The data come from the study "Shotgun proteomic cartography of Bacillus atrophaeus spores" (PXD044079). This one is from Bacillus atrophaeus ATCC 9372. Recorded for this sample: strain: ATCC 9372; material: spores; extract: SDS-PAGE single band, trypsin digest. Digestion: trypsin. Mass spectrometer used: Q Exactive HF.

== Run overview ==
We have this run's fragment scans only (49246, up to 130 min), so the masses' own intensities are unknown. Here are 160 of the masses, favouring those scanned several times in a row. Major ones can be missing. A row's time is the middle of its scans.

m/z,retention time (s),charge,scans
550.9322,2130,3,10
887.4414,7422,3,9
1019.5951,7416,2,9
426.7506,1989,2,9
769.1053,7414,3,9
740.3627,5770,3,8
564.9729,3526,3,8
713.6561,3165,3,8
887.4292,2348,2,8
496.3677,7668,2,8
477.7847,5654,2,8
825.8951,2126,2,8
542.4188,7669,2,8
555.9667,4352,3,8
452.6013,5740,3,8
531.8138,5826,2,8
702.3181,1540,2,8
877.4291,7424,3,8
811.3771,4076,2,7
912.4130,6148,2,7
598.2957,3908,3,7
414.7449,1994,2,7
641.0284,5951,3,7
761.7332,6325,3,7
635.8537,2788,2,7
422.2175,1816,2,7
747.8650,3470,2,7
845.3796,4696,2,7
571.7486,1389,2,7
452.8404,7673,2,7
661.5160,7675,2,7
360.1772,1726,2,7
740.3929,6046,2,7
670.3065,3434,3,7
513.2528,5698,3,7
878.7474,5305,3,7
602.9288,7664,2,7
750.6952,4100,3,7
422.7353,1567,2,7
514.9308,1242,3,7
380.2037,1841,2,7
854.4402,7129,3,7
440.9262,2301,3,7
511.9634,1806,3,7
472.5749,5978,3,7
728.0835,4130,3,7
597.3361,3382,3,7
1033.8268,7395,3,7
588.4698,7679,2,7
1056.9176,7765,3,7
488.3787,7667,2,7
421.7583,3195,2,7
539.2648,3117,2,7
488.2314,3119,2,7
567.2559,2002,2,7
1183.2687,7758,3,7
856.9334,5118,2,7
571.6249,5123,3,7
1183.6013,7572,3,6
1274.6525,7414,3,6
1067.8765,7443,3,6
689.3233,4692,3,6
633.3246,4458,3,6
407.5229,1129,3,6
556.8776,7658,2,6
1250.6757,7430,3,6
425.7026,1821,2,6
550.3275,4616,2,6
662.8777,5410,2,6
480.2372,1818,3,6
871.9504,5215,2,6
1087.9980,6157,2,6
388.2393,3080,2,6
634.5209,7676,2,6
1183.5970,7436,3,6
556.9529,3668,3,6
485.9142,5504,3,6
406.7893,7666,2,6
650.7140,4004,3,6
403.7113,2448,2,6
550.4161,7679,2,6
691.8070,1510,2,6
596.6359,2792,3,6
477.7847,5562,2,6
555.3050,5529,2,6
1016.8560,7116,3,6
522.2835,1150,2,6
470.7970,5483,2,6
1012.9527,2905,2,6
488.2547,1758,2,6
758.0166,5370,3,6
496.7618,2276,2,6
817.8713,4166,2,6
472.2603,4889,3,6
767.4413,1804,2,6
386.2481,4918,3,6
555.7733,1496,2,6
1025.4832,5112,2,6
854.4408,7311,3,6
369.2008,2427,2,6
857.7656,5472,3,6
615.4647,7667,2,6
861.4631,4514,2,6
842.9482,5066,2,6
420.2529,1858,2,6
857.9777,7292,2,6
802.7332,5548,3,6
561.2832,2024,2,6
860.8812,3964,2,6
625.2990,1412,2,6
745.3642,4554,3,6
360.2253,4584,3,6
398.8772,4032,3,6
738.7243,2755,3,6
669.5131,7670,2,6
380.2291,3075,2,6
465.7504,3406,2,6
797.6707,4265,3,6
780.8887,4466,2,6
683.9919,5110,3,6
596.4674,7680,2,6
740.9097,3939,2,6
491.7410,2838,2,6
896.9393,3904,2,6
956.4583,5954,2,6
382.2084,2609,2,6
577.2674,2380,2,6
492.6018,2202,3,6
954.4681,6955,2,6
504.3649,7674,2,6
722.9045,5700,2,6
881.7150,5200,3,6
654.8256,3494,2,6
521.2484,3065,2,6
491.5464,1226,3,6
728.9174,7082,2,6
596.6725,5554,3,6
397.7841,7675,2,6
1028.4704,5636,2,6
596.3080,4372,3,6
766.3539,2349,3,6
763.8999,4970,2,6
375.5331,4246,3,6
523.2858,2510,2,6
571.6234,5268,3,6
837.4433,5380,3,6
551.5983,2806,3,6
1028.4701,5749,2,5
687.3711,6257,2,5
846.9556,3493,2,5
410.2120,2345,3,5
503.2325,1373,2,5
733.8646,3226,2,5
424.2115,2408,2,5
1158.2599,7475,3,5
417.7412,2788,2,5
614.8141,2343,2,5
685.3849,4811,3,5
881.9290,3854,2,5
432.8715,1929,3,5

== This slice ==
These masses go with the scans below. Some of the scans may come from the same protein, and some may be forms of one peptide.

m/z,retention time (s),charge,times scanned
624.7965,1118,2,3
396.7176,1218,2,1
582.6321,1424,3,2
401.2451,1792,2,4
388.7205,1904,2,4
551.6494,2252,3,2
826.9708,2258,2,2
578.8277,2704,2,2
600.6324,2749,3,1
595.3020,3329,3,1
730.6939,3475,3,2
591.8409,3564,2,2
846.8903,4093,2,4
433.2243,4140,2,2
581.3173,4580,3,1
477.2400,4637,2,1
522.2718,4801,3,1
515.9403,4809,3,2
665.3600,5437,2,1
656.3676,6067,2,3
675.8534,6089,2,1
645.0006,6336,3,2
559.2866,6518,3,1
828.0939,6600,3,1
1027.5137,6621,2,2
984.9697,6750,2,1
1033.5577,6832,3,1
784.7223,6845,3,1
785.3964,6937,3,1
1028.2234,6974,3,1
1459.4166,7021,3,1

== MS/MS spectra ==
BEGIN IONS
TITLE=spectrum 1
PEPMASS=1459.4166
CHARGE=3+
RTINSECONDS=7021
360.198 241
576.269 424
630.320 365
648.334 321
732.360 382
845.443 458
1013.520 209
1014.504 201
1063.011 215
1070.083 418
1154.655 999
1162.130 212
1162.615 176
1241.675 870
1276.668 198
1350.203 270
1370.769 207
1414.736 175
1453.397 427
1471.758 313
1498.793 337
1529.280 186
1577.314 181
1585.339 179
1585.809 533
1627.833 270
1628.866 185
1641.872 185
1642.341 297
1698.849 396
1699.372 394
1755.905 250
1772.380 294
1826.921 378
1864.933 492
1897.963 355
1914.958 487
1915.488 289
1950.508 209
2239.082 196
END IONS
Top hit: no peptide assigned

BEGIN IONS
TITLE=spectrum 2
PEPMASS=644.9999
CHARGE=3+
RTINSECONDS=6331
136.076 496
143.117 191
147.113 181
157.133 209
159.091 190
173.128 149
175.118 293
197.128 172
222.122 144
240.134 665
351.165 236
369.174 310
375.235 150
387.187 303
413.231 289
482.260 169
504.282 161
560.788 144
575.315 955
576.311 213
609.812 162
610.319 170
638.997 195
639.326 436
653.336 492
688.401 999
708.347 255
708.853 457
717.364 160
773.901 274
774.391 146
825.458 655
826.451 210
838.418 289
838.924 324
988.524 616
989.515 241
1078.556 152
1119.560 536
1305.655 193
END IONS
Top hit: EKELQSVMYHLAESLR 99%
Explained peaks: 136.076 (imm Y) | 175.118 (y1) | 240.134 (b2-H2O) | 369.174 (b3-H2O) | 375.235 (y3) | 387.187 (b3) | 413.231 (y7²⁺) | 482.260 (b4-H2O) | 504.282 (y4) | 575.315 (y5) | 609.812 (y10²⁺) | 610.319 (b5-H2O) | 638.997 (p-H2O³⁺) | 639.326 (p-NH3³⁺) | 653.336 (y11²⁺) | 688.401 (y6) | 708.347 (y12-H2O²⁺) | 708.853 (y12-NH3²⁺) | 717.364 (y12²⁺) | 773.901 (y13²⁺) | 825.458 (y7) | 838.418 (y14²⁺) | 838.924 (y14²⁺ isotope) | 988.524 (y8) | 1119.560 (y9) | 1305.655 (y11)

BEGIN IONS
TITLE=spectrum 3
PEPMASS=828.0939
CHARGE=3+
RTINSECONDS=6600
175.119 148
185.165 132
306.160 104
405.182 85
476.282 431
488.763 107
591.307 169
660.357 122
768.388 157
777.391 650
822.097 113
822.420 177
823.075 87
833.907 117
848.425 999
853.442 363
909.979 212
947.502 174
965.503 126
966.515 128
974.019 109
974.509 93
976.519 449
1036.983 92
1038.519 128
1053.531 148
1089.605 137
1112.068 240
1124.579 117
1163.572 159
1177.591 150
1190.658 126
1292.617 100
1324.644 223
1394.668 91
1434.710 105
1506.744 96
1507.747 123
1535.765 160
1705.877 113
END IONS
Top hit: KMFEQLGITDETLKAWDSITR 99%
Explained peaks: 175.119 (y1) | 476.282 (y4) | 488.763 (y8²⁺) | 591.307 (y5) | 660.357 (y11²⁺) | 768.388 (y13²⁺) | 777.391 (b6) | 822.097 (p-H2O³⁺) | 822.420 (p-NH3³⁺) | 848.425 (y7) | 853.442 (b15²⁺) | 909.979 (y16²⁺) | 947.502 (b8) | 965.503 (y17-NH3²⁺) | 974.019 (y17²⁺) | 976.519 (y8) | 1038.519 (y18²⁺) | 1089.605 (y9) | 1112.068 (y19²⁺) | 1163.572 (b10) | 1177.591 (y20²⁺) | 1190.658 (y10) | 1292.617 (b11) | 1434.710 (y12) | 1506.744 (b13) | 1507.747 (b13 isotope) | 1535.765 (y13) | 1705.877 (b15)

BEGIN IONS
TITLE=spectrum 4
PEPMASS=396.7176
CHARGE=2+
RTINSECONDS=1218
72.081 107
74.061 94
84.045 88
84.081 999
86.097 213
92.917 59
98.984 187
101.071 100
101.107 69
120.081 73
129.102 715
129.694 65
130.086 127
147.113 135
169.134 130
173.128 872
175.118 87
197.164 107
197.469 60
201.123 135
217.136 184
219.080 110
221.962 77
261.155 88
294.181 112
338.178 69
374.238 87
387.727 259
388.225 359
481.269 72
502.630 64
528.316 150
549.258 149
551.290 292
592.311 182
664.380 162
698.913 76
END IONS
Top hit: TVAM[Oxidation]INK 99%
Explained peaks: 72.081 (imm V) | 74.061 (a1) | 84.081 (imm K-NH3) | 86.097 (imm L/I) | 101.107 (imm K) | 129.102 (y1-H2O) | 130.086 (y1-NH3) | 147.113 (y1) | 173.128 (a2) | 201.123 (b2) | 261.155 (y2) | 374.238 (y3) | 528.316 (y5-CH4SO) | 592.311 (y5)

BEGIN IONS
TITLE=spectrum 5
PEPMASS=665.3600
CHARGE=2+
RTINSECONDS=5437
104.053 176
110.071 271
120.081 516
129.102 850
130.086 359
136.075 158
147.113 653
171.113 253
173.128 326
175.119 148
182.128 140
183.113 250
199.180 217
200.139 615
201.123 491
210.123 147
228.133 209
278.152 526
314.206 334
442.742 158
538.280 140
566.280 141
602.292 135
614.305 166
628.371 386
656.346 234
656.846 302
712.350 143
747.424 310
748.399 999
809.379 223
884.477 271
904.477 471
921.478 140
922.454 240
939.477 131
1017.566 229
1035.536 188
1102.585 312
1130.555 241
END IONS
Top hit: QVFAHGWLLMK 99%
Explained peaks: 104.053 (imm M) | 110.071 (imm H) | 120.081 (imm F) | 129.102 (y1-H2O) | 130.086 (y1-NH3) | 147.113 (y1) | 200.139 (a2) | 210.123 (b2-H2O) | 228.133 (b2) | 278.152 (y2) | 442.742 (y7²⁺) | 656.346 (p-H2O²⁺) | 656.846 (p-NH3²⁺) | 747.424 (y6) | 809.379 (b7-NH3) | 884.477 (y7) | 921.478 (b8-H2O) | 922.454 (b8-NH3) | 939.477 (b8) | 1035.536 (b9-NH3) | 1102.585 (y9)

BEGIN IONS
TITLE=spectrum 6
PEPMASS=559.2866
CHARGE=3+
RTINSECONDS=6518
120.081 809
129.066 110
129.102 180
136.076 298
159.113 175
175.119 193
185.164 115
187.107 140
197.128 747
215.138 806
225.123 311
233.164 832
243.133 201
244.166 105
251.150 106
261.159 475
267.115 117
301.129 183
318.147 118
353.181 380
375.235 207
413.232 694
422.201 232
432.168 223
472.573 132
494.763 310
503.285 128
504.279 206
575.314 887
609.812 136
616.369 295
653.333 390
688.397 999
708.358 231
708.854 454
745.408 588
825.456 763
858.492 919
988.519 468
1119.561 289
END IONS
Against scan 2, this peptide measures about 257.14 Da lighter. Shared peaks include scan 2's y5, y6, y7, y7²⁺, y8, y9, y10²⁺ and y11²⁺.
Top hit: ELQSVMYHLAESLR 99%
Explained peaks: 136.076 (imm Y) | 159.113 (SV-CO internal) | 175.119 (y1) | 187.107 (SV internal) | 215.138 (a2) | 225.123 (b2-H2O) | 243.133 (b2) | 251.150 (HL internal) | 301.129 (YH internal) | 318.147 (SVM internal) | 353.181 (b3-H2O) | 375.235 (y3) | 413.232 (y7²⁺) | 432.168 (MYH internal) | 494.763 (y8²⁺) | 504.279 (y4) | 575.314 (y5) | 609.812 (y10²⁺) | 653.333 (y11²⁺) | 688.397 (y6) | 708.358 (y12-H2O²⁺) | 708.854 (y12-NH3²⁺) | 825.456 (y7) | 988.519 (y8) | 1119.561 (y9)
Probably mixed in: FLIELENLK [z=2] - 261.159 (b2) | 503.285 (b4) | 616.369 (b5) | 745.408 (b6) | 858.492 (y7)

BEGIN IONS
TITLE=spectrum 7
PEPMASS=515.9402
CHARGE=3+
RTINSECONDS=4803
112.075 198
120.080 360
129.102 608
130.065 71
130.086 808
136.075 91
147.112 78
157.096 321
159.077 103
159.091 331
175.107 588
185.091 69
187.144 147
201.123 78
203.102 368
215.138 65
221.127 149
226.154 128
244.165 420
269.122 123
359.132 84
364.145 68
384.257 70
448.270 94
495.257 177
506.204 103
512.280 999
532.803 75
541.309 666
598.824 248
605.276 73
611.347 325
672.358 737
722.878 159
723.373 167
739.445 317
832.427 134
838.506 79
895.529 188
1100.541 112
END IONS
Top hit: TTFDWGVKVPGNPK 99%
Explained peaks: 120.080 (imm F) | 129.102 (y1-H2O) | 130.086 (y1-NH3) | 147.112 (y1) | 157.096 (GV internal) | 159.091 (imm W) | 175.107 (a2) | 185.091 (b2-H2O) | 203.102 (b2) | 226.154 (y2-H2O) | 244.165 (y2) | 269.122 (PGN internal) | 359.132 (DWG internal) | 384.257 (GVKV internal) | 448.270 (y9²⁺) | 495.257 (y5-NH3) | 506.204 (FDWG internal) | 512.280 (y5) | 532.803 (y10-NH3²⁺) | 541.309 (y10²⁺) | 598.824 (y11²⁺) | 611.347 (y6) | 672.358 (y12²⁺) | 722.878 (y13²⁺) | 723.373 (y13²⁺ isotope) | 739.445 (y7) | 838.506 (y8) | 895.529 (y9)

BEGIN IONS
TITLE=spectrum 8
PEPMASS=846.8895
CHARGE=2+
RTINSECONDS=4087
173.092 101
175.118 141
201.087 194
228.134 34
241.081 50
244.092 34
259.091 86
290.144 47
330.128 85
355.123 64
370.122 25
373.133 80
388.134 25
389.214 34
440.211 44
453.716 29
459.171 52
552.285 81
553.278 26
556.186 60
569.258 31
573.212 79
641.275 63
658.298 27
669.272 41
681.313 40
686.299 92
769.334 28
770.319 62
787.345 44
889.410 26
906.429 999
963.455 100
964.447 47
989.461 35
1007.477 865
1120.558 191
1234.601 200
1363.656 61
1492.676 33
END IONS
Top hit: AEEENITPQEYVDR 99%
Explained peaks: 173.092 (a2) | 175.118 (y1) | 201.087 (b2) | 228.134 (NI internal) | 241.081 (EE-H2O internal) | 244.092 (EN internal) | 259.091 (EE internal) | 290.144 (y2) | 330.128 (b3) | 355.123 (EEN-H2O internal) | 370.122 (EEE-H2O internal) | 373.133 (EEN internal) | 388.134 (EEE internal) | 389.214 (y3) | 453.716 (y7²⁺) | 459.171 (b4) | 556.186 (b5-NH3) | 573.212 (b5) | 658.298 (a6) | 669.272 (b6-NH3) | 681.313 (y5) | 686.299 (b6) | 769.334 (b7-H2O) | 770.319 (b7-NH3) | 787.345 (b7) | 889.410 (y7-NH3) | 906.429 (y7) | 989.461 (y8-H2O) | 1007.477 (y8) | 1120.558 (y9) | 1234.601 (y10) | 1363.656 (y11) | 1492.676 (y12)

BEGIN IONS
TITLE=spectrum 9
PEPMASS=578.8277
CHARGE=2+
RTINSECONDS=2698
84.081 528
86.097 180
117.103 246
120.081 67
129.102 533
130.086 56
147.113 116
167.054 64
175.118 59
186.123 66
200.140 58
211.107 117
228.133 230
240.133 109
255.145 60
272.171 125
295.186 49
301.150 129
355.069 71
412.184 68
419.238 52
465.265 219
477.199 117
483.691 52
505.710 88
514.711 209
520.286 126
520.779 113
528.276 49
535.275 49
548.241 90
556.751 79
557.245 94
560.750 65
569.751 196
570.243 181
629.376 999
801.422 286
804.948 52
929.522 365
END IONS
Top hit: VQKGDPLFPR 99%
Explained peaks: 84.081 (imm K-NH3) | 86.097 (imm L/I) | 120.081 (imm F) | 175.118 (y1) | 186.123 (KG internal) | 200.140 (a2) | 211.107 (b2-NH3) | 228.133 (b2) | 255.145 (y2-NH3) | 272.171 (y2) | 301.150 (KGD internal) | 419.238 (y3) | 465.265 (y8²⁺) | 520.286 (y9-H2O²⁺) | 520.779 (y9-NH3²⁺) | 528.276 (b5) | 629.376 (y5) | 801.422 (y7) | 929.522 (y8)

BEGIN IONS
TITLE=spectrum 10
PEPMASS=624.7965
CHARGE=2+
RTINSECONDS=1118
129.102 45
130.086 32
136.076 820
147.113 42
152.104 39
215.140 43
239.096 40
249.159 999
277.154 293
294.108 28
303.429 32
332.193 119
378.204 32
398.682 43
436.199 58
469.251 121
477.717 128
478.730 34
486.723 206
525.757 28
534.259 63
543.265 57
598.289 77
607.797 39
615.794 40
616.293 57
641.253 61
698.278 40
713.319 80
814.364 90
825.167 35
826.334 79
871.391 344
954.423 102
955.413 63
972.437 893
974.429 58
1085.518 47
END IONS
Top hit: YLTGTDEHGQK 99%
Explained peaks: 129.102 (y1-H2O) | 130.086 (y1-NH3) | 136.076 (imm Y) | 147.113 (y1) | 215.140 (LT internal) | 249.159 (a2) | 277.154 (b2) | 332.193 (y3) | 378.204 (b3) | 398.682 (y7-H2O²⁺) | 436.199 (y8²⁺) | 469.251 (y4) | 477.717 (y9-H2O²⁺) | 486.723 (y9²⁺) | 534.259 (y10-H2O²⁺) | 543.265 (y10²⁺) | 598.289 (y5) | 615.794 (p-H2O²⁺) | 616.293 (p-H2O²⁺ isotope) | 713.319 (y6) | 814.364 (y7) | 871.391 (y8) | 954.423 (y9-H2O) | 955.413 (y9-NH3) | 972.437 (y9) | 974.429 (b9) | 1085.518 (y10)

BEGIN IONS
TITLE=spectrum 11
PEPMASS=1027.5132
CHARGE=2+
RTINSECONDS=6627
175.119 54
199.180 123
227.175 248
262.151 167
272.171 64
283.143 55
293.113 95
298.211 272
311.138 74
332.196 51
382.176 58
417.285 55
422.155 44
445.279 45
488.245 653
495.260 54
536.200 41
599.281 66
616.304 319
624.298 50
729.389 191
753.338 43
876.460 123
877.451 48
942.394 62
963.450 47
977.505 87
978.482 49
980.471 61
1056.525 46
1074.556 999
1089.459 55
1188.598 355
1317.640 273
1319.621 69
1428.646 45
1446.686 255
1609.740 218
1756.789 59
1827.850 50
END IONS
Top hit: LLAFYEENPTFIQPESR 99%
Explained peaks: 175.119 (y1) | 199.180 (a2) | 227.175 (b2) | 262.151 (y2) | 283.143 (FY-CO internal) | 293.113 (YE internal) | 298.211 (b3) | 311.138 (FY internal) | 332.196 (LAF internal) | 382.176 (AFY internal) | 417.285 (a4) | 422.155 (YEE internal) | 445.279 (b4) | 488.245 (y4) | 495.260 (LAFY internal) | 536.200 (YEEN internal) | 599.281 (y5-NH3) | 616.304 (y5) | 729.389 (y6) | 876.460 (y7) | 963.450 (b8-NH3) | 977.505 (y8) | 980.471 (b8) | 1074.556 (y9) | 1188.598 (y10) | 1317.640 (y11) | 1446.686 (y12) | 1609.740 (y13) | 1827.850 (y15)

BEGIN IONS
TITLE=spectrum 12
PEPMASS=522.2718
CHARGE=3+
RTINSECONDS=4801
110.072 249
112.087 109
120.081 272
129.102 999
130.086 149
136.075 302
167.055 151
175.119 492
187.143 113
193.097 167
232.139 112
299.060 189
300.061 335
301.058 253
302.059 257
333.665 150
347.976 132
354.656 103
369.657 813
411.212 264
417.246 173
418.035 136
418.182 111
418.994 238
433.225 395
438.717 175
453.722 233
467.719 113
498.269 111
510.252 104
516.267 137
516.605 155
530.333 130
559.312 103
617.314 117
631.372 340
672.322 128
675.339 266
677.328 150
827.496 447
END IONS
Top hit: SKGNVVDPVTLIER + a calcium ion in place of two protons (+37.947 Da) (site open) 90%
Explained peaks: 112.087 (imm R-NH3) | 175.119 (y1) | 369.657 (b7²⁺) | 417.246 (y3) | 418.182 (b8²⁺) | 467.719 (b9²⁺) | 516.267 (p-H2O³⁺) | 516.605 (p-H2O³⁺ isotope) | 530.333 (y4) | 631.372 (y5) | 675.339 (y12²⁺) | 827.496 (y7)

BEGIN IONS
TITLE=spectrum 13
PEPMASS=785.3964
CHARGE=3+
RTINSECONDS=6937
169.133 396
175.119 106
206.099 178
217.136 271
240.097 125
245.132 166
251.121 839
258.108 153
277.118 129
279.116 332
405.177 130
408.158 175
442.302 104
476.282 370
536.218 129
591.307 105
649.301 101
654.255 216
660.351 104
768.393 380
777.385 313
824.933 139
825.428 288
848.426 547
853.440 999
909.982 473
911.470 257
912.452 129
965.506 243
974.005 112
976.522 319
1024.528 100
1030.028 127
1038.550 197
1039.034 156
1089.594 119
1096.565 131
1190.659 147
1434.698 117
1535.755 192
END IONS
Relative to scan 3, this peptide measures about 128.09 Da lighter. Shared peaks include scan 3's y9, y10, y11²⁺, y12, y13, y13²⁺, y16²⁺ and y17²⁺. Moved by the same mass: that scan's b6 to 649.301 (b5 here).
Top hit: MFEQLGITDETLKAWDSITR 99%
Explained peaks: 175.119 (y1) | 240.097 (EQ-H2O internal) | 251.121 (a2) | 258.108 (EQ internal) | 277.118 (FE internal) | 279.116 (b2) | 405.177 (FEQ internal) | 408.158 (b3) | 476.282 (y4) | 536.218 (b4) | 591.307 (y5) | 649.301 (b5) | 660.351 (y11²⁺) | 768.393 (y13²⁺) | 777.385 (y6) | 824.933 (y14²⁺) | 848.426 (y7) | 853.440 (y15²⁺) | 909.982 (y16²⁺) | 965.506 (y17-NH3²⁺) | 974.005 (y17²⁺) | 976.522 (y8) | 1030.028 (y18-NH3²⁺) | 1038.550 (y18²⁺) | 1089.594 (y9) | 1190.659 (y10) | 1434.698 (y12) | 1535.755 (y13)

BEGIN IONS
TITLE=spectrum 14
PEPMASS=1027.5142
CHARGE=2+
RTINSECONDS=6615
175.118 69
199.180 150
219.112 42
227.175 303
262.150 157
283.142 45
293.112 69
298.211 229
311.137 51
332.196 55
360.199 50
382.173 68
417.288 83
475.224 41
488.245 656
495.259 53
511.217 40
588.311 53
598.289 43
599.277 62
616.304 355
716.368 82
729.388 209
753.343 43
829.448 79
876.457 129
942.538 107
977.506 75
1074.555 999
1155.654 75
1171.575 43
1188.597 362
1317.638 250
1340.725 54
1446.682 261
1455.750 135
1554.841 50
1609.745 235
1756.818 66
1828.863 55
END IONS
The same precursor as scan 11 and at about the same time. The peaks in common include that scan's y6, y7, y8, y9, y10, y11, y12 and y13.
Top hit: LLAFYEENPTFIQPESR 99%
Explained peaks: 175.118 (y1) | 199.180 (a2) | 219.112 (AF internal) | 227.175 (b2) | 262.150 (y2) | 283.142 (FY-CO internal) | 293.112 (YE internal) | 298.211 (b3) | 311.137 (FY internal) | 332.196 (LAF internal) | 382.173 (AFY internal) | 488.245 (y4) | 495.259 (LAFY internal) | 511.217 (AFYE internal) | 598.289 (y5-H2O) | 599.277 (y5-NH3) | 616.304 (y5) | 729.388 (y6) | 876.457 (y7) | 977.506 (y8) | 1074.555 (y9) | 1171.575 (y10-NH3) | 1188.597 (y10) | 1317.638 (y11) | 1446.682 (y12) | 1609.745 (y13) | 1756.818 (y14)

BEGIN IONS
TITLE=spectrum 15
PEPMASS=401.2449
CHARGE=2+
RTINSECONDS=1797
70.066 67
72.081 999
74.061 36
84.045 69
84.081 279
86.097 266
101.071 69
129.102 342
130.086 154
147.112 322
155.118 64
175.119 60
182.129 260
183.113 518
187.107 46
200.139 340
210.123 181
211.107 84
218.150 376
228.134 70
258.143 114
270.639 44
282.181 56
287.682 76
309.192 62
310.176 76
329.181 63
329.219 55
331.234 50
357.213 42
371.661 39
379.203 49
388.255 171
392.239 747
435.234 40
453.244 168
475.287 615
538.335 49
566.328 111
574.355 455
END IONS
Top hit: QVVSGIAK 99%
Explained peaks: 72.081 (imm V) | 84.045 (imm Q-NH3) | 84.081 (imm K-NH3) | 86.097 (imm L/I) | 101.071 (a1) | 129.102 (y1-H2O) | 130.086 (y1-NH3) | 147.112 (y1) | 187.107 (VS internal) | 200.139 (a2) | 210.123 (b2-H2O) | 211.107 (b2-NH3) | 218.150 (y2) | 228.134 (b2) | 258.143 (SGI internal) | 287.682 (y6²⁺) | 309.192 (b3-H2O) | 310.176 (b3-NH3) | 329.181 (SGIA internal) | 331.234 (y3) | 357.213 (VSGI internal) | 388.255 (y4) | 392.239 (p-H2O²⁺) | 453.244 (b5-H2O) | 475.287 (y5) | 566.328 (b6-H2O) | 574.355 (y6)

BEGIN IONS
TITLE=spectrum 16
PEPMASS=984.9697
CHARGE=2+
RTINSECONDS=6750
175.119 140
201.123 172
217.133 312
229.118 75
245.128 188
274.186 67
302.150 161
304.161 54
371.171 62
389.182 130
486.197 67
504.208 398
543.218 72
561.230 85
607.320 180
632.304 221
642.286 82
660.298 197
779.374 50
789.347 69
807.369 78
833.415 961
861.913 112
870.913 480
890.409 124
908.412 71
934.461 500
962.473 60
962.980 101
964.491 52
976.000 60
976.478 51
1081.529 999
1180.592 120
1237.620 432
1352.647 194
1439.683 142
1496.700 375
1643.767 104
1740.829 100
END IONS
Top hit: EVPFGSDGVFTPEGFVER 99%
Explained peaks: 175.119 (y1) | 201.123 (a2) | 217.133 (PF-CO internal) | 229.118 (b2) | 245.128 (PF internal) | 302.150 (PFG internal) | 304.161 (y2) | 389.182 (PFGS internal) | 504.208 (PFGSD internal) | 561.230 (PFGSDG internal) | 607.320 (y5) | 789.347 (b8) | 833.415 (y7) | 861.913 (y16-H2O²⁺) | 870.913 (y16²⁺) | 934.461 (y8) | 1081.529 (y9) | 1180.592 (y10) | 1237.620 (y11) | 1352.647 (y12) | 1439.683 (y13) | 1496.700 (y14) | 1643.767 (y15) | 1740.829 (y16)

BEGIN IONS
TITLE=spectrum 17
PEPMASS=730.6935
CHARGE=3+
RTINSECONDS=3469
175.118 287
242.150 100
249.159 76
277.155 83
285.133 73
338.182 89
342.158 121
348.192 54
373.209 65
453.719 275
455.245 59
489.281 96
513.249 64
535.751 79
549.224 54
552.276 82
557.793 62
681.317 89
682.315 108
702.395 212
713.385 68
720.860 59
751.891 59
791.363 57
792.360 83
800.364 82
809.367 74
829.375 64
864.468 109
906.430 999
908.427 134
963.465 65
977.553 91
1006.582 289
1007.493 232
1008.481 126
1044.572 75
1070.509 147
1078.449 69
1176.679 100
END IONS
Compared with scan 8, the neutral mass is about 497.29 Da heavier. Shared peaks include scan 8's y1, y5, y7 and y7²⁺. Shifted by that mass: that scan's b5 to 1070.509 (b9 here).
Top hit: IQQKAEEENITPQEYVDR 99%
Explained peaks: 175.118 (y1) | 242.150 (b2) | 453.719 (y7²⁺) | 535.751 (b9²⁺) | 552.276 (y4) | 681.317 (y5) | 791.363 (y6-H2O) | 792.360 (y6-NH3) | 809.367 (y6) | 906.430 (y7) | 1008.481 (b17²⁺) | 1070.509 (b9)

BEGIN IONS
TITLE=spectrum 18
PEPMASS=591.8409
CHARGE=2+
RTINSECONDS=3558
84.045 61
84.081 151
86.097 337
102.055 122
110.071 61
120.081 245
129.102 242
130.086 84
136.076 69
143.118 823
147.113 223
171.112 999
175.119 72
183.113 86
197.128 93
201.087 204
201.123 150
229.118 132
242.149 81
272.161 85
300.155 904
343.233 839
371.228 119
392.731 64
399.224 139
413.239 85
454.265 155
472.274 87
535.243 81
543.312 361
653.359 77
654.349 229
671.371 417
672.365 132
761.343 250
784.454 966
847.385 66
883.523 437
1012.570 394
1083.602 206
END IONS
Top hit: VAEVLQAEPVK 99%
Explained peaks: 84.045 (imm E-H2O) | 84.081 (imm K-NH3) | 86.097 (imm L/I) | 102.055 (imm E) | 129.102 (y1-H2O) | 130.086 (y1-NH3) | 143.118 (a2) | 147.113 (y1) | 171.112 (b2) | 197.128 (PV internal) | 201.087 (AE internal) | 201.123 (EV-CO internal) | 229.118 (EV internal) | 242.149 (LQ internal) | 272.161 (y5²⁺) | 300.155 (b3) | 343.233 (y3) | 371.228 (a4) | 392.731 (y7²⁺) | 399.224 (b4) | 413.239 (AEVL internal) | 454.265 (y4-H2O) | 472.274 (y4) | 543.312 (y5) | 653.359 (y6-H2O) | 654.349 (y6-NH3) | 671.371 (y6) | 784.454 (y7) | 883.523 (y8) | 1012.570 (y9) | 1083.602 (y10)

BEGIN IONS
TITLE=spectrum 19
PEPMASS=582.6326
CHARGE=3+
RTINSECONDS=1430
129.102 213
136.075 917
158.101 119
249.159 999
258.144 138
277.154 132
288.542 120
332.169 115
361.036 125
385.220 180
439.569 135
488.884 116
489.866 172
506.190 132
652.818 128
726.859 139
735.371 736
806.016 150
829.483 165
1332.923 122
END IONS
Compared with scan 10, the neutral mass is about 497.30 Da heavier. The peaks in common include scan 10's b2. Moved by the same mass, divided by the ion's charge: scan 10's y3 to 829.483 (y7 here), y9²⁺ to 735.371 (y13²⁺ here).
Top hit: YLTGTDEHGQKIQQK 60%
Explained peaks: 129.102 (y1-H2O) | 136.075 (imm Y) | 249.159 (a2) | 258.144 (y2-NH3) | 277.154 (b2) | 385.220 (y3-H2O) | 726.859 (y13-NH3²⁺) | 735.371 (y13²⁺) | 829.483 (y7)

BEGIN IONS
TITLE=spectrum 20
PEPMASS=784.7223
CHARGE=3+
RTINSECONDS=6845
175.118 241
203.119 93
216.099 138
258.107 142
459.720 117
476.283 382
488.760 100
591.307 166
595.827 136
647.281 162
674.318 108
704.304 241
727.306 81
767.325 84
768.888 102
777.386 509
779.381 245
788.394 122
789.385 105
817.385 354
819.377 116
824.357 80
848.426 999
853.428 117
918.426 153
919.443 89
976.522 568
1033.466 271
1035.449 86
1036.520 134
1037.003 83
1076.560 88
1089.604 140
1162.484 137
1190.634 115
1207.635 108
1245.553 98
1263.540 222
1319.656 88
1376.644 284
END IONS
Relative to scan 13, this peptide measures about 2.02 Da lighter. Recurring here: that scan's y4, y5, y6, y7, y8, y9, y10 and y15²⁺. Shifted by that mass: that scan's b5 to 647.281.
Top hit: M[Oxidation]FE[Dehydrated]QLGITDETLKAWDSITR 80%
Explained peaks: 175.118 (y1) | 476.283 (y4) | 488.760 (y8²⁺) | 591.307 (y5) | 595.827 (y10²⁺) | 647.281 (b5) | 704.304 (b6) | 777.386 (y6) | 779.381 (b14-H2O²⁺) | 788.394 (b14²⁺) | 817.385 (b7) | 848.426 (y7) | 853.428 (y15²⁺) | 918.426 (b8) | 976.522 (y8) | 1033.466 (b9) | 1089.604 (y9) | 1190.634 (y10) | 1245.553 (b11-H2O) | 1263.540 (b11) | 1376.644 (b12)

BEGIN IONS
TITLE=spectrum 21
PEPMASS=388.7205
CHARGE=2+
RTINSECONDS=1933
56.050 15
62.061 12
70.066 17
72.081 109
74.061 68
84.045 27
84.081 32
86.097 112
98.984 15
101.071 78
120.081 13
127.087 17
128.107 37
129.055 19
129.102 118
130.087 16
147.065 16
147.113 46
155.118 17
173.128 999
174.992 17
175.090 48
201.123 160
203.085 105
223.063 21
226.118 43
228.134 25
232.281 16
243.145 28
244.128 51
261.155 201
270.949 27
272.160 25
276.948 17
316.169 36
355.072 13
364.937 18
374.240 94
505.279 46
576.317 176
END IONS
Compared with scan 4, the neutral mass is about 15.99 Da lighter. Shared peaks include scan 4's b2, y1, y2 and y3. Shifted by that mass: scan 4's y5 to 576.317.
Top hit: TVAMINK 99%
Explained peaks: 72.081 (imm V) | 74.061 (a1) | 84.081 (imm K-NH3) | 86.097 (imm L/I) | 129.102 (y1-H2O) | 130.087 (y1-NH3) | 147.113 (y1) | 173.128 (a2) | 175.090 (AM-CO internal) | 201.123 (b2) | 203.085 (AM internal) | 228.134 (IN internal) | 243.145 (y2-H2O) | 244.128 (y2-NH3) | 261.155 (y2) | 272.160 (b3) | 316.169 (AMI internal) | 374.240 (y3) | 505.279 (y4) | 576.317 (y5)

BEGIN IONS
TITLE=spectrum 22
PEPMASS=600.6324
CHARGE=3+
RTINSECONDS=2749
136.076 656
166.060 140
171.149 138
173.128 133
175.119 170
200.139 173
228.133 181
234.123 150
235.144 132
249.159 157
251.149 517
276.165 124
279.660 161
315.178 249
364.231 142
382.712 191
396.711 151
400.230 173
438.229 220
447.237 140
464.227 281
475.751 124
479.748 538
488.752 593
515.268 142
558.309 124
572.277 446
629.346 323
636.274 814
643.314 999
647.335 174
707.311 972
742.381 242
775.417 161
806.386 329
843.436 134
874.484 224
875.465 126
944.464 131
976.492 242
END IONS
Top hit: LHIGHAYTTVAGDAM[Oxidation]AR 99%
Explained peaks: 136.076 (imm Y) | 175.119 (y1) | 228.133 (VAG internal) | 251.149 (b2) | 279.660 (b5²⁺) | 315.178 (b6²⁺) | 364.231 (b3) | 396.711 (b7²⁺) | 400.230 (y4-CH4SO) | 438.229 (b8-H2O²⁺) | 447.237 (b8²⁺) | 464.227 (y4) | 488.752 (b9-H2O²⁺) | 558.309 (b5) | 572.277 (y6-CH4SO) | 629.346 (b6) | 636.274 (y6) | 643.314 (y7-CH4SO) | 707.311 (y7) | 742.381 (y8-CH4SO) | 806.386 (y8) | 875.465 (b8-H2O) | 976.492 (b9-H2O)

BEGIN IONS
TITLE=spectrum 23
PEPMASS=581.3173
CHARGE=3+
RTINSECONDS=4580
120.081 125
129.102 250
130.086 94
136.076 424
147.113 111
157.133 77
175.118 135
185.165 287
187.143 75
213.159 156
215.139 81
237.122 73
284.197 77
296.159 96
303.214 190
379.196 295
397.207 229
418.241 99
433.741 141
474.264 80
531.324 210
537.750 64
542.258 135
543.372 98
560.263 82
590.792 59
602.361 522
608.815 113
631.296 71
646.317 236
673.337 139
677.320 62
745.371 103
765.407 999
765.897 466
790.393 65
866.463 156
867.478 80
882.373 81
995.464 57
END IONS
Top hit: LVALESEQDVDVIRR 90%
Explained peaks: 175.118 (y1) | 185.165 (a2) | 213.159 (b2) | 284.197 (b3) | 543.372 (y4) | 608.815 (y10²⁺) | 673.337 (y11²⁺)

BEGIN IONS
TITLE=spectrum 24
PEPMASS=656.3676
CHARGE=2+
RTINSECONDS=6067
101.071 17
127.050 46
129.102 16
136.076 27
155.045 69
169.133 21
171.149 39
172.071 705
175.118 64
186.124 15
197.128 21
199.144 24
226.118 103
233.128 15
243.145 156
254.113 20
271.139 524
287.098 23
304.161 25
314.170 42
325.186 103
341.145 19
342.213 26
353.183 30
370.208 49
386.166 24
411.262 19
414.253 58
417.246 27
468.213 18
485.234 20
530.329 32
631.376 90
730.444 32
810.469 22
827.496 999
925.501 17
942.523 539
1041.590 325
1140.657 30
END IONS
Compared with scan 12, the neutral mass is about 253.07 Da lighter. Shared peaks include that scan's y1, y3, y4, y5 and y7.
Top hit: GNVVDPVTLIER 99%
Explained peaks: 155.045 (b2-NH3) | 169.133 (PV-CO internal) | 171.149 (VV-CO internal) | 172.071 (b2) | 175.118 (y1) | 197.128 (PV internal) | 199.144 (VV internal) | 243.145 (a3) | 254.113 (b3-NH3) | 271.139 (b3) | 304.161 (y2) | 314.170 (VVD internal) | 342.213 (a4) | 353.183 (b4-NH3) | 370.208 (b4) | 411.262 (PVTL internal) | 414.253 (y7²⁺) | 417.246 (y3) | 468.213 (b5-NH3) | 485.234 (b5) | 530.329 (y4) | 631.376 (y5) | 730.444 (y6) | 810.469 (y7-NH3) | 827.496 (y7) | 925.501 (y8-NH3) | 942.523 (y8) | 1041.590 (y9) | 1140.657 (y10)

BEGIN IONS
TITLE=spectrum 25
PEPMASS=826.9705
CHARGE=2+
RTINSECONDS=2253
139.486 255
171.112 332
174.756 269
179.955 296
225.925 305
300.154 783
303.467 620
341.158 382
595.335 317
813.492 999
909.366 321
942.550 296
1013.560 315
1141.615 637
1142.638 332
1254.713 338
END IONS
Against scan 18, the neutral mass is about 470.26 Da heavier. The peaks in common include scan 18's b2 and b3. Shifted by that mass: that scan's y3 to 813.492 (y7 here), y5 to 1013.560 (y9 here), y6 to 1141.615 (y10 here), y7 to 1254.713 (y11 here).
Top hit: VAEVLQAEPVKKADR 99%
Explained peaks: 171.112 (b2) | 300.154 (b3) | 813.492 (y7) | 1013.560 (y9) | 1141.615 (y10) | 1254.713 (y11)

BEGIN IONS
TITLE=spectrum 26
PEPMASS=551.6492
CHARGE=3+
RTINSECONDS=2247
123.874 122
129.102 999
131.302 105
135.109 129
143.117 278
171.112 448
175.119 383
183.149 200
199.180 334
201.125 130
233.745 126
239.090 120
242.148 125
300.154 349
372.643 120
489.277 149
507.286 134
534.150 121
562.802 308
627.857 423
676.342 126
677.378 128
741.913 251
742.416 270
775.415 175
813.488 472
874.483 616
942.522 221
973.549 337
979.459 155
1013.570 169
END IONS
Same neutral mass as scan 25, in a different charge state and at about the same time. Recurring here: that scan's b2, b3, y7 and y9.
Top hit: VAEVLQAEPVKKADR 99%
Explained peaks: 143.117 (a2) | 171.112 (b2) | 175.119 (y1) | 242.148 (LQ internal) | 300.154 (b3) | 489.277 (y4) | 507.286 (y9²⁺) | 562.802 (y10-NH3²⁺) | 627.857 (y11²⁺) | 741.913 (y13²⁺) | 742.416 (y13²⁺ isotope) | 813.488 (y7) | 942.522 (y8) | 1013.570 (y9)

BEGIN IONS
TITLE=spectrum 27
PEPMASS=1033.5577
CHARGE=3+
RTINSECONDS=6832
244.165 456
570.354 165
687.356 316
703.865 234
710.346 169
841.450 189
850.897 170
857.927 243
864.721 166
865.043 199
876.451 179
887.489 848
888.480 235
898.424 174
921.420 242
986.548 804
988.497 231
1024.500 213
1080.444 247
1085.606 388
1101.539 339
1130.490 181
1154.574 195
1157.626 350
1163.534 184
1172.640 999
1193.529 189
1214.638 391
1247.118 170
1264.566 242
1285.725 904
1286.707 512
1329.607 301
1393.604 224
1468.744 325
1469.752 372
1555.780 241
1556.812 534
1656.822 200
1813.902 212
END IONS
Top hit: LRGELSQGM[Oxidation]ILAGEADGVLSVVSIDQSLPK 90%
Explained peaks: 244.165 (y2) | 687.356 (y6) | 841.450 (b8) | 857.927 (b17²⁺) | 887.489 (y8) | 986.548 (y9) | 988.497 (b9) | 1085.606 (y10) | 1172.640 (y11) | 1214.638 (b11) | 1285.725 (y12) | 1813.902 (b18)

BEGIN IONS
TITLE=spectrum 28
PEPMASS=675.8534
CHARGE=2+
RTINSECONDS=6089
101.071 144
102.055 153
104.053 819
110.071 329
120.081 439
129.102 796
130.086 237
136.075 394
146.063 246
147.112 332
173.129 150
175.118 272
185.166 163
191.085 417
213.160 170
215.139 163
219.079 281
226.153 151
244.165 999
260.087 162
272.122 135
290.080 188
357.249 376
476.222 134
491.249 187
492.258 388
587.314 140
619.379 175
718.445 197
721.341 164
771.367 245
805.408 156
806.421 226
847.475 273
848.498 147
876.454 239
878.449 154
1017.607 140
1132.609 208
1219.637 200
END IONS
Top hit: unassigned

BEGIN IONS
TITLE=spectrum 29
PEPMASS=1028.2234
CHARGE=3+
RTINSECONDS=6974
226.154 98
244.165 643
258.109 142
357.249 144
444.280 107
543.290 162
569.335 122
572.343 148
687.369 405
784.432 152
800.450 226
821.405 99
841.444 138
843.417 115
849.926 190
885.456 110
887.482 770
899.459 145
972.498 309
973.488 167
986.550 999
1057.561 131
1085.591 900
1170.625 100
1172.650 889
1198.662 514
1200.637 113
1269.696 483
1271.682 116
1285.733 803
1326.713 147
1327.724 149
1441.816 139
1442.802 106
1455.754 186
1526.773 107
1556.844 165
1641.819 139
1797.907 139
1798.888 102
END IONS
Relative to scan 27, this peptide measures about 16.00 Da lighter. The peaks in common include that scan's b8, y2, y6, y8, y9, y11 and y12. Shifted by that mass, divided by the ion's charge: scan 27's b9 to 972.498, b17²⁺ to 849.926, b18 to 1797.907.
Top hit: LRGELSQGMILAGEADGVLSVVSIDQSLPK 99%
Explained peaks: 226.154 (y2-H2O) | 244.165 (y2) | 258.109 (AGE internal) | 357.249 (y3) | 444.280 (y4) | 543.290 (b10²⁺) | 569.335 (b5) | 572.343 (y5) | 687.369 (y6) | 784.432 (b7) | 800.450 (y7) | 821.405 (b16²⁺) | 841.444 (b8) | 849.926 (b17²⁺) | 887.482 (y8) | 899.459 (b18²⁺) | 972.498 (b9) | 986.550 (y9) | 1085.591 (b10) | 1172.650 (y11) | 1198.662 (b11) | 1269.696 (b12) | 1285.733 (y12) | 1326.713 (b13) | 1327.724 (b13 isotope) | 1441.816 (y14) | 1455.754 (b14) | 1526.773 (b15) | 1556.844 (y15) | 1641.819 (b16) | 1797.907 (b18)

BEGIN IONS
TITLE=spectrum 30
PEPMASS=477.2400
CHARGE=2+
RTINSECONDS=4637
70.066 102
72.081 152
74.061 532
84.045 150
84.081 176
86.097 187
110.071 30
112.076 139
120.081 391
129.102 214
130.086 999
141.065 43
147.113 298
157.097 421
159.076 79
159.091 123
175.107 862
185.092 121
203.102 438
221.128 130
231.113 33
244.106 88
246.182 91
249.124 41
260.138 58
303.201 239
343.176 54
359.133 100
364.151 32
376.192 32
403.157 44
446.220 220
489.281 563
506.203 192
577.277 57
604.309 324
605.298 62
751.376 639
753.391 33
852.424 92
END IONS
Against scan 7, this peptide measures about 592.33 Da lighter. The peaks in common include that scan's b2 and y1. Moved by the same mass, divided by the ion's charge: scan 7's y9 to 303.201 (y3 here), y12²⁺ to 376.192 (y6²⁺ here).
Top hit: TTFDWGVK 99%
Explained peaks: 72.081 (imm V) | 74.061 (a1) | 84.081 (imm K-NH3) | 120.081 (imm F) | 129.102 (y1-H2O) | 130.086 (y1-NH3) | 147.113 (y1) | 157.097 (GV internal) | 159.091 (imm W) | 175.107 (a2) | 185.092 (b2-H2O) | 203.102 (b2) | 221.128 (TF-CO internal) | 231.113 (TF-H2O internal) | 244.106 (WG internal) | 246.182 (y2) | 249.124 (TF internal) | 303.201 (y3) | 343.176 (WGV internal) | 359.133 (DWG internal) | 364.151 (TFD internal) | 376.192 (y6²⁺) | 489.281 (y4) | 506.203 (FDWG internal) | 604.309 (y5) | 751.376 (y6) | 852.424 (y7)

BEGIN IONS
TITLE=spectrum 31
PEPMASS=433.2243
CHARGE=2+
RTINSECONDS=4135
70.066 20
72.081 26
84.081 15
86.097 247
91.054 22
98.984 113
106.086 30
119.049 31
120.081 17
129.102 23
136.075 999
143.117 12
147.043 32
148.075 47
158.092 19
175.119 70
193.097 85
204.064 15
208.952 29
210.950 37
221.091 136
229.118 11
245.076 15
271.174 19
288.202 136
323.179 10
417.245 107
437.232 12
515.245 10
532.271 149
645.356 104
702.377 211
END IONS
Top hit: YGLDELR 99%
Explained peaks: 86.097 (imm L/I) | 136.075 (imm Y) | 158.092 (y1-NH3) | 175.119 (y1) | 193.097 (a2) | 221.091 (b2) | 229.118 (LD internal) | 245.076 (DE internal) | 271.174 (y2-NH3) | 288.202 (y2) | 323.179 (y5²⁺) | 417.245 (y3) | 515.245 (y4-NH3) | 532.271 (y4) | 645.356 (y5) | 702.377 (y6)

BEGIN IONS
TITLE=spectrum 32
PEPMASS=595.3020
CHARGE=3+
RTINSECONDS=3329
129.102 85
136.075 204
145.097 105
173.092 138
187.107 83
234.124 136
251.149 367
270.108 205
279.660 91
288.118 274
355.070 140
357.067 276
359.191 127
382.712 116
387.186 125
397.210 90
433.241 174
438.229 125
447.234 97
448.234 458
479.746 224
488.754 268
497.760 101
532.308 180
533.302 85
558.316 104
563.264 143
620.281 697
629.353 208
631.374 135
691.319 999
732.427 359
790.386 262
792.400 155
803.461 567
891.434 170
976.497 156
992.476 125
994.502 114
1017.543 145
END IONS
Relative to scan 22, this peptide measures about 15.99 Da lighter. Shared peaks include that scan's b2, b5, b5²⁺, b6 and b8²⁺. Moved by the same mass: scan 22's y4 to 448.234, y6 to 620.281, y7 to 691.319, y8 to 790.386.
Top hit: LHIGHAYTTVAGDAMAR 99%
Explained peaks: 136.075 (imm Y) | 251.149 (b2) | 279.660 (b5²⁺) | 387.186 (y8-NH3²⁺) | 438.229 (b8-H2O²⁺) | 447.234 (b8²⁺) | 448.234 (y4) | 488.754 (b9-H2O²⁺) | 497.760 (b9²⁺) | 558.316 (b5) | 563.264 (y5) | 620.281 (y6) | 629.353 (b6) | 691.319 (y7) | 790.386 (y8) | 891.434 (y9) | 976.497 (b9-H2O) | 992.476 (y10) | 994.502 (b9)

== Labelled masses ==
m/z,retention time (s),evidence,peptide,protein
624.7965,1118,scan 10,YLTGTDEHGQK,metG
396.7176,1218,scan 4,TVAM[Oxidation]INK,metG
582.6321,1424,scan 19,YLTGTDEHGQKIQQK (uncertain),"metG, if the peptide is right"
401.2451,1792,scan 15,QVVSGIAK,metG
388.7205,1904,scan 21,TVAMINK,metG
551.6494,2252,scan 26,VAEVLQAEPVKKADR,metG
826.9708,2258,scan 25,VAEVLQAEPVKKADR,metG
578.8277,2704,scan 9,VQKGDPLFPR,metG
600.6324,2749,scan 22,LHIGHAYTTVAGDAM[Oxidation]AR,metG
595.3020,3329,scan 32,LHIGHAYTTVAGDAMAR,metG
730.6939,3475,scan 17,IQQKAEEENITPQEYVDR,metG
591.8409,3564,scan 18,VAEVLQAEPVK,metG
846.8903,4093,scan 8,AEEENITPQEYVDR,metG
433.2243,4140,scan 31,YGLDELR,metG
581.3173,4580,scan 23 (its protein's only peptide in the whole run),LVALESEQDVDVIRR,Transcription regulator TrmB N-terminal domain-containing protein (A0ABM5LT67) (rests on one peptide)
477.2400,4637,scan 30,TTFDWGVK,metG
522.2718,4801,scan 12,SKGNVVDPVTLIER with a calcium ion in place of two protons (+37.947 Da) (unlocalised),metG
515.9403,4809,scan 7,TTFDWGVKVPGNPK,metG
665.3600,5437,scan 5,QVFAHGWLLMK,metG
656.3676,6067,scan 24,GNVVDPVTLIER,metG
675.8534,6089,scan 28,unknown,-
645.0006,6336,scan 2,EKELQSVMYHLAESLR,metG
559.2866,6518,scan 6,ELQSVMYHLAESLR,metG
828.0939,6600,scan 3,KMFEQLGITDETLKAWDSITR,metG
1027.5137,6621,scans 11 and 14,LLAFYEENPTFIQPESR,metG
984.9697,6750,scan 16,EVPFGSDGVFTPEGFVER,metG
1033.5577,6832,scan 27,LRGELSQGM[Oxidation]ILAGEADGVLSVVSIDQSLPK,metG
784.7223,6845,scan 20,M[Oxidation]FE[Dehydrated]QLGITDETLKAWDSITR (uncertain),"metG, if the peptide is right"
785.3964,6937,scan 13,MFEQLGITDETLKAWDSITR,metG
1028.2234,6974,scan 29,LRGELSQGMILAGEADGVLSVVSIDQSLPK,metG
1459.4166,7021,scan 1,unknown,-

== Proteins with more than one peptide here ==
- Scans 2, 3, 4, 5, 6, 7, 8, 9, 10, 11, 12, 13, 14, 15, 16, 17, 18, 21, 22, 24, 25, 26, 27, 29, 30, 31 and 32: 22 peptides of Methionine--tRNA ligase (metG, A0ABM5M3D2). These scans cover residues 21-37, 48-76, 184-200, 221-234, 298-308, 315-335, 341-358, 374-380, 453-468, 484-504, 513-522, 572-586, 600-607 and 630-659 of its 664 residues. Scans 19 and 20 may belong here too.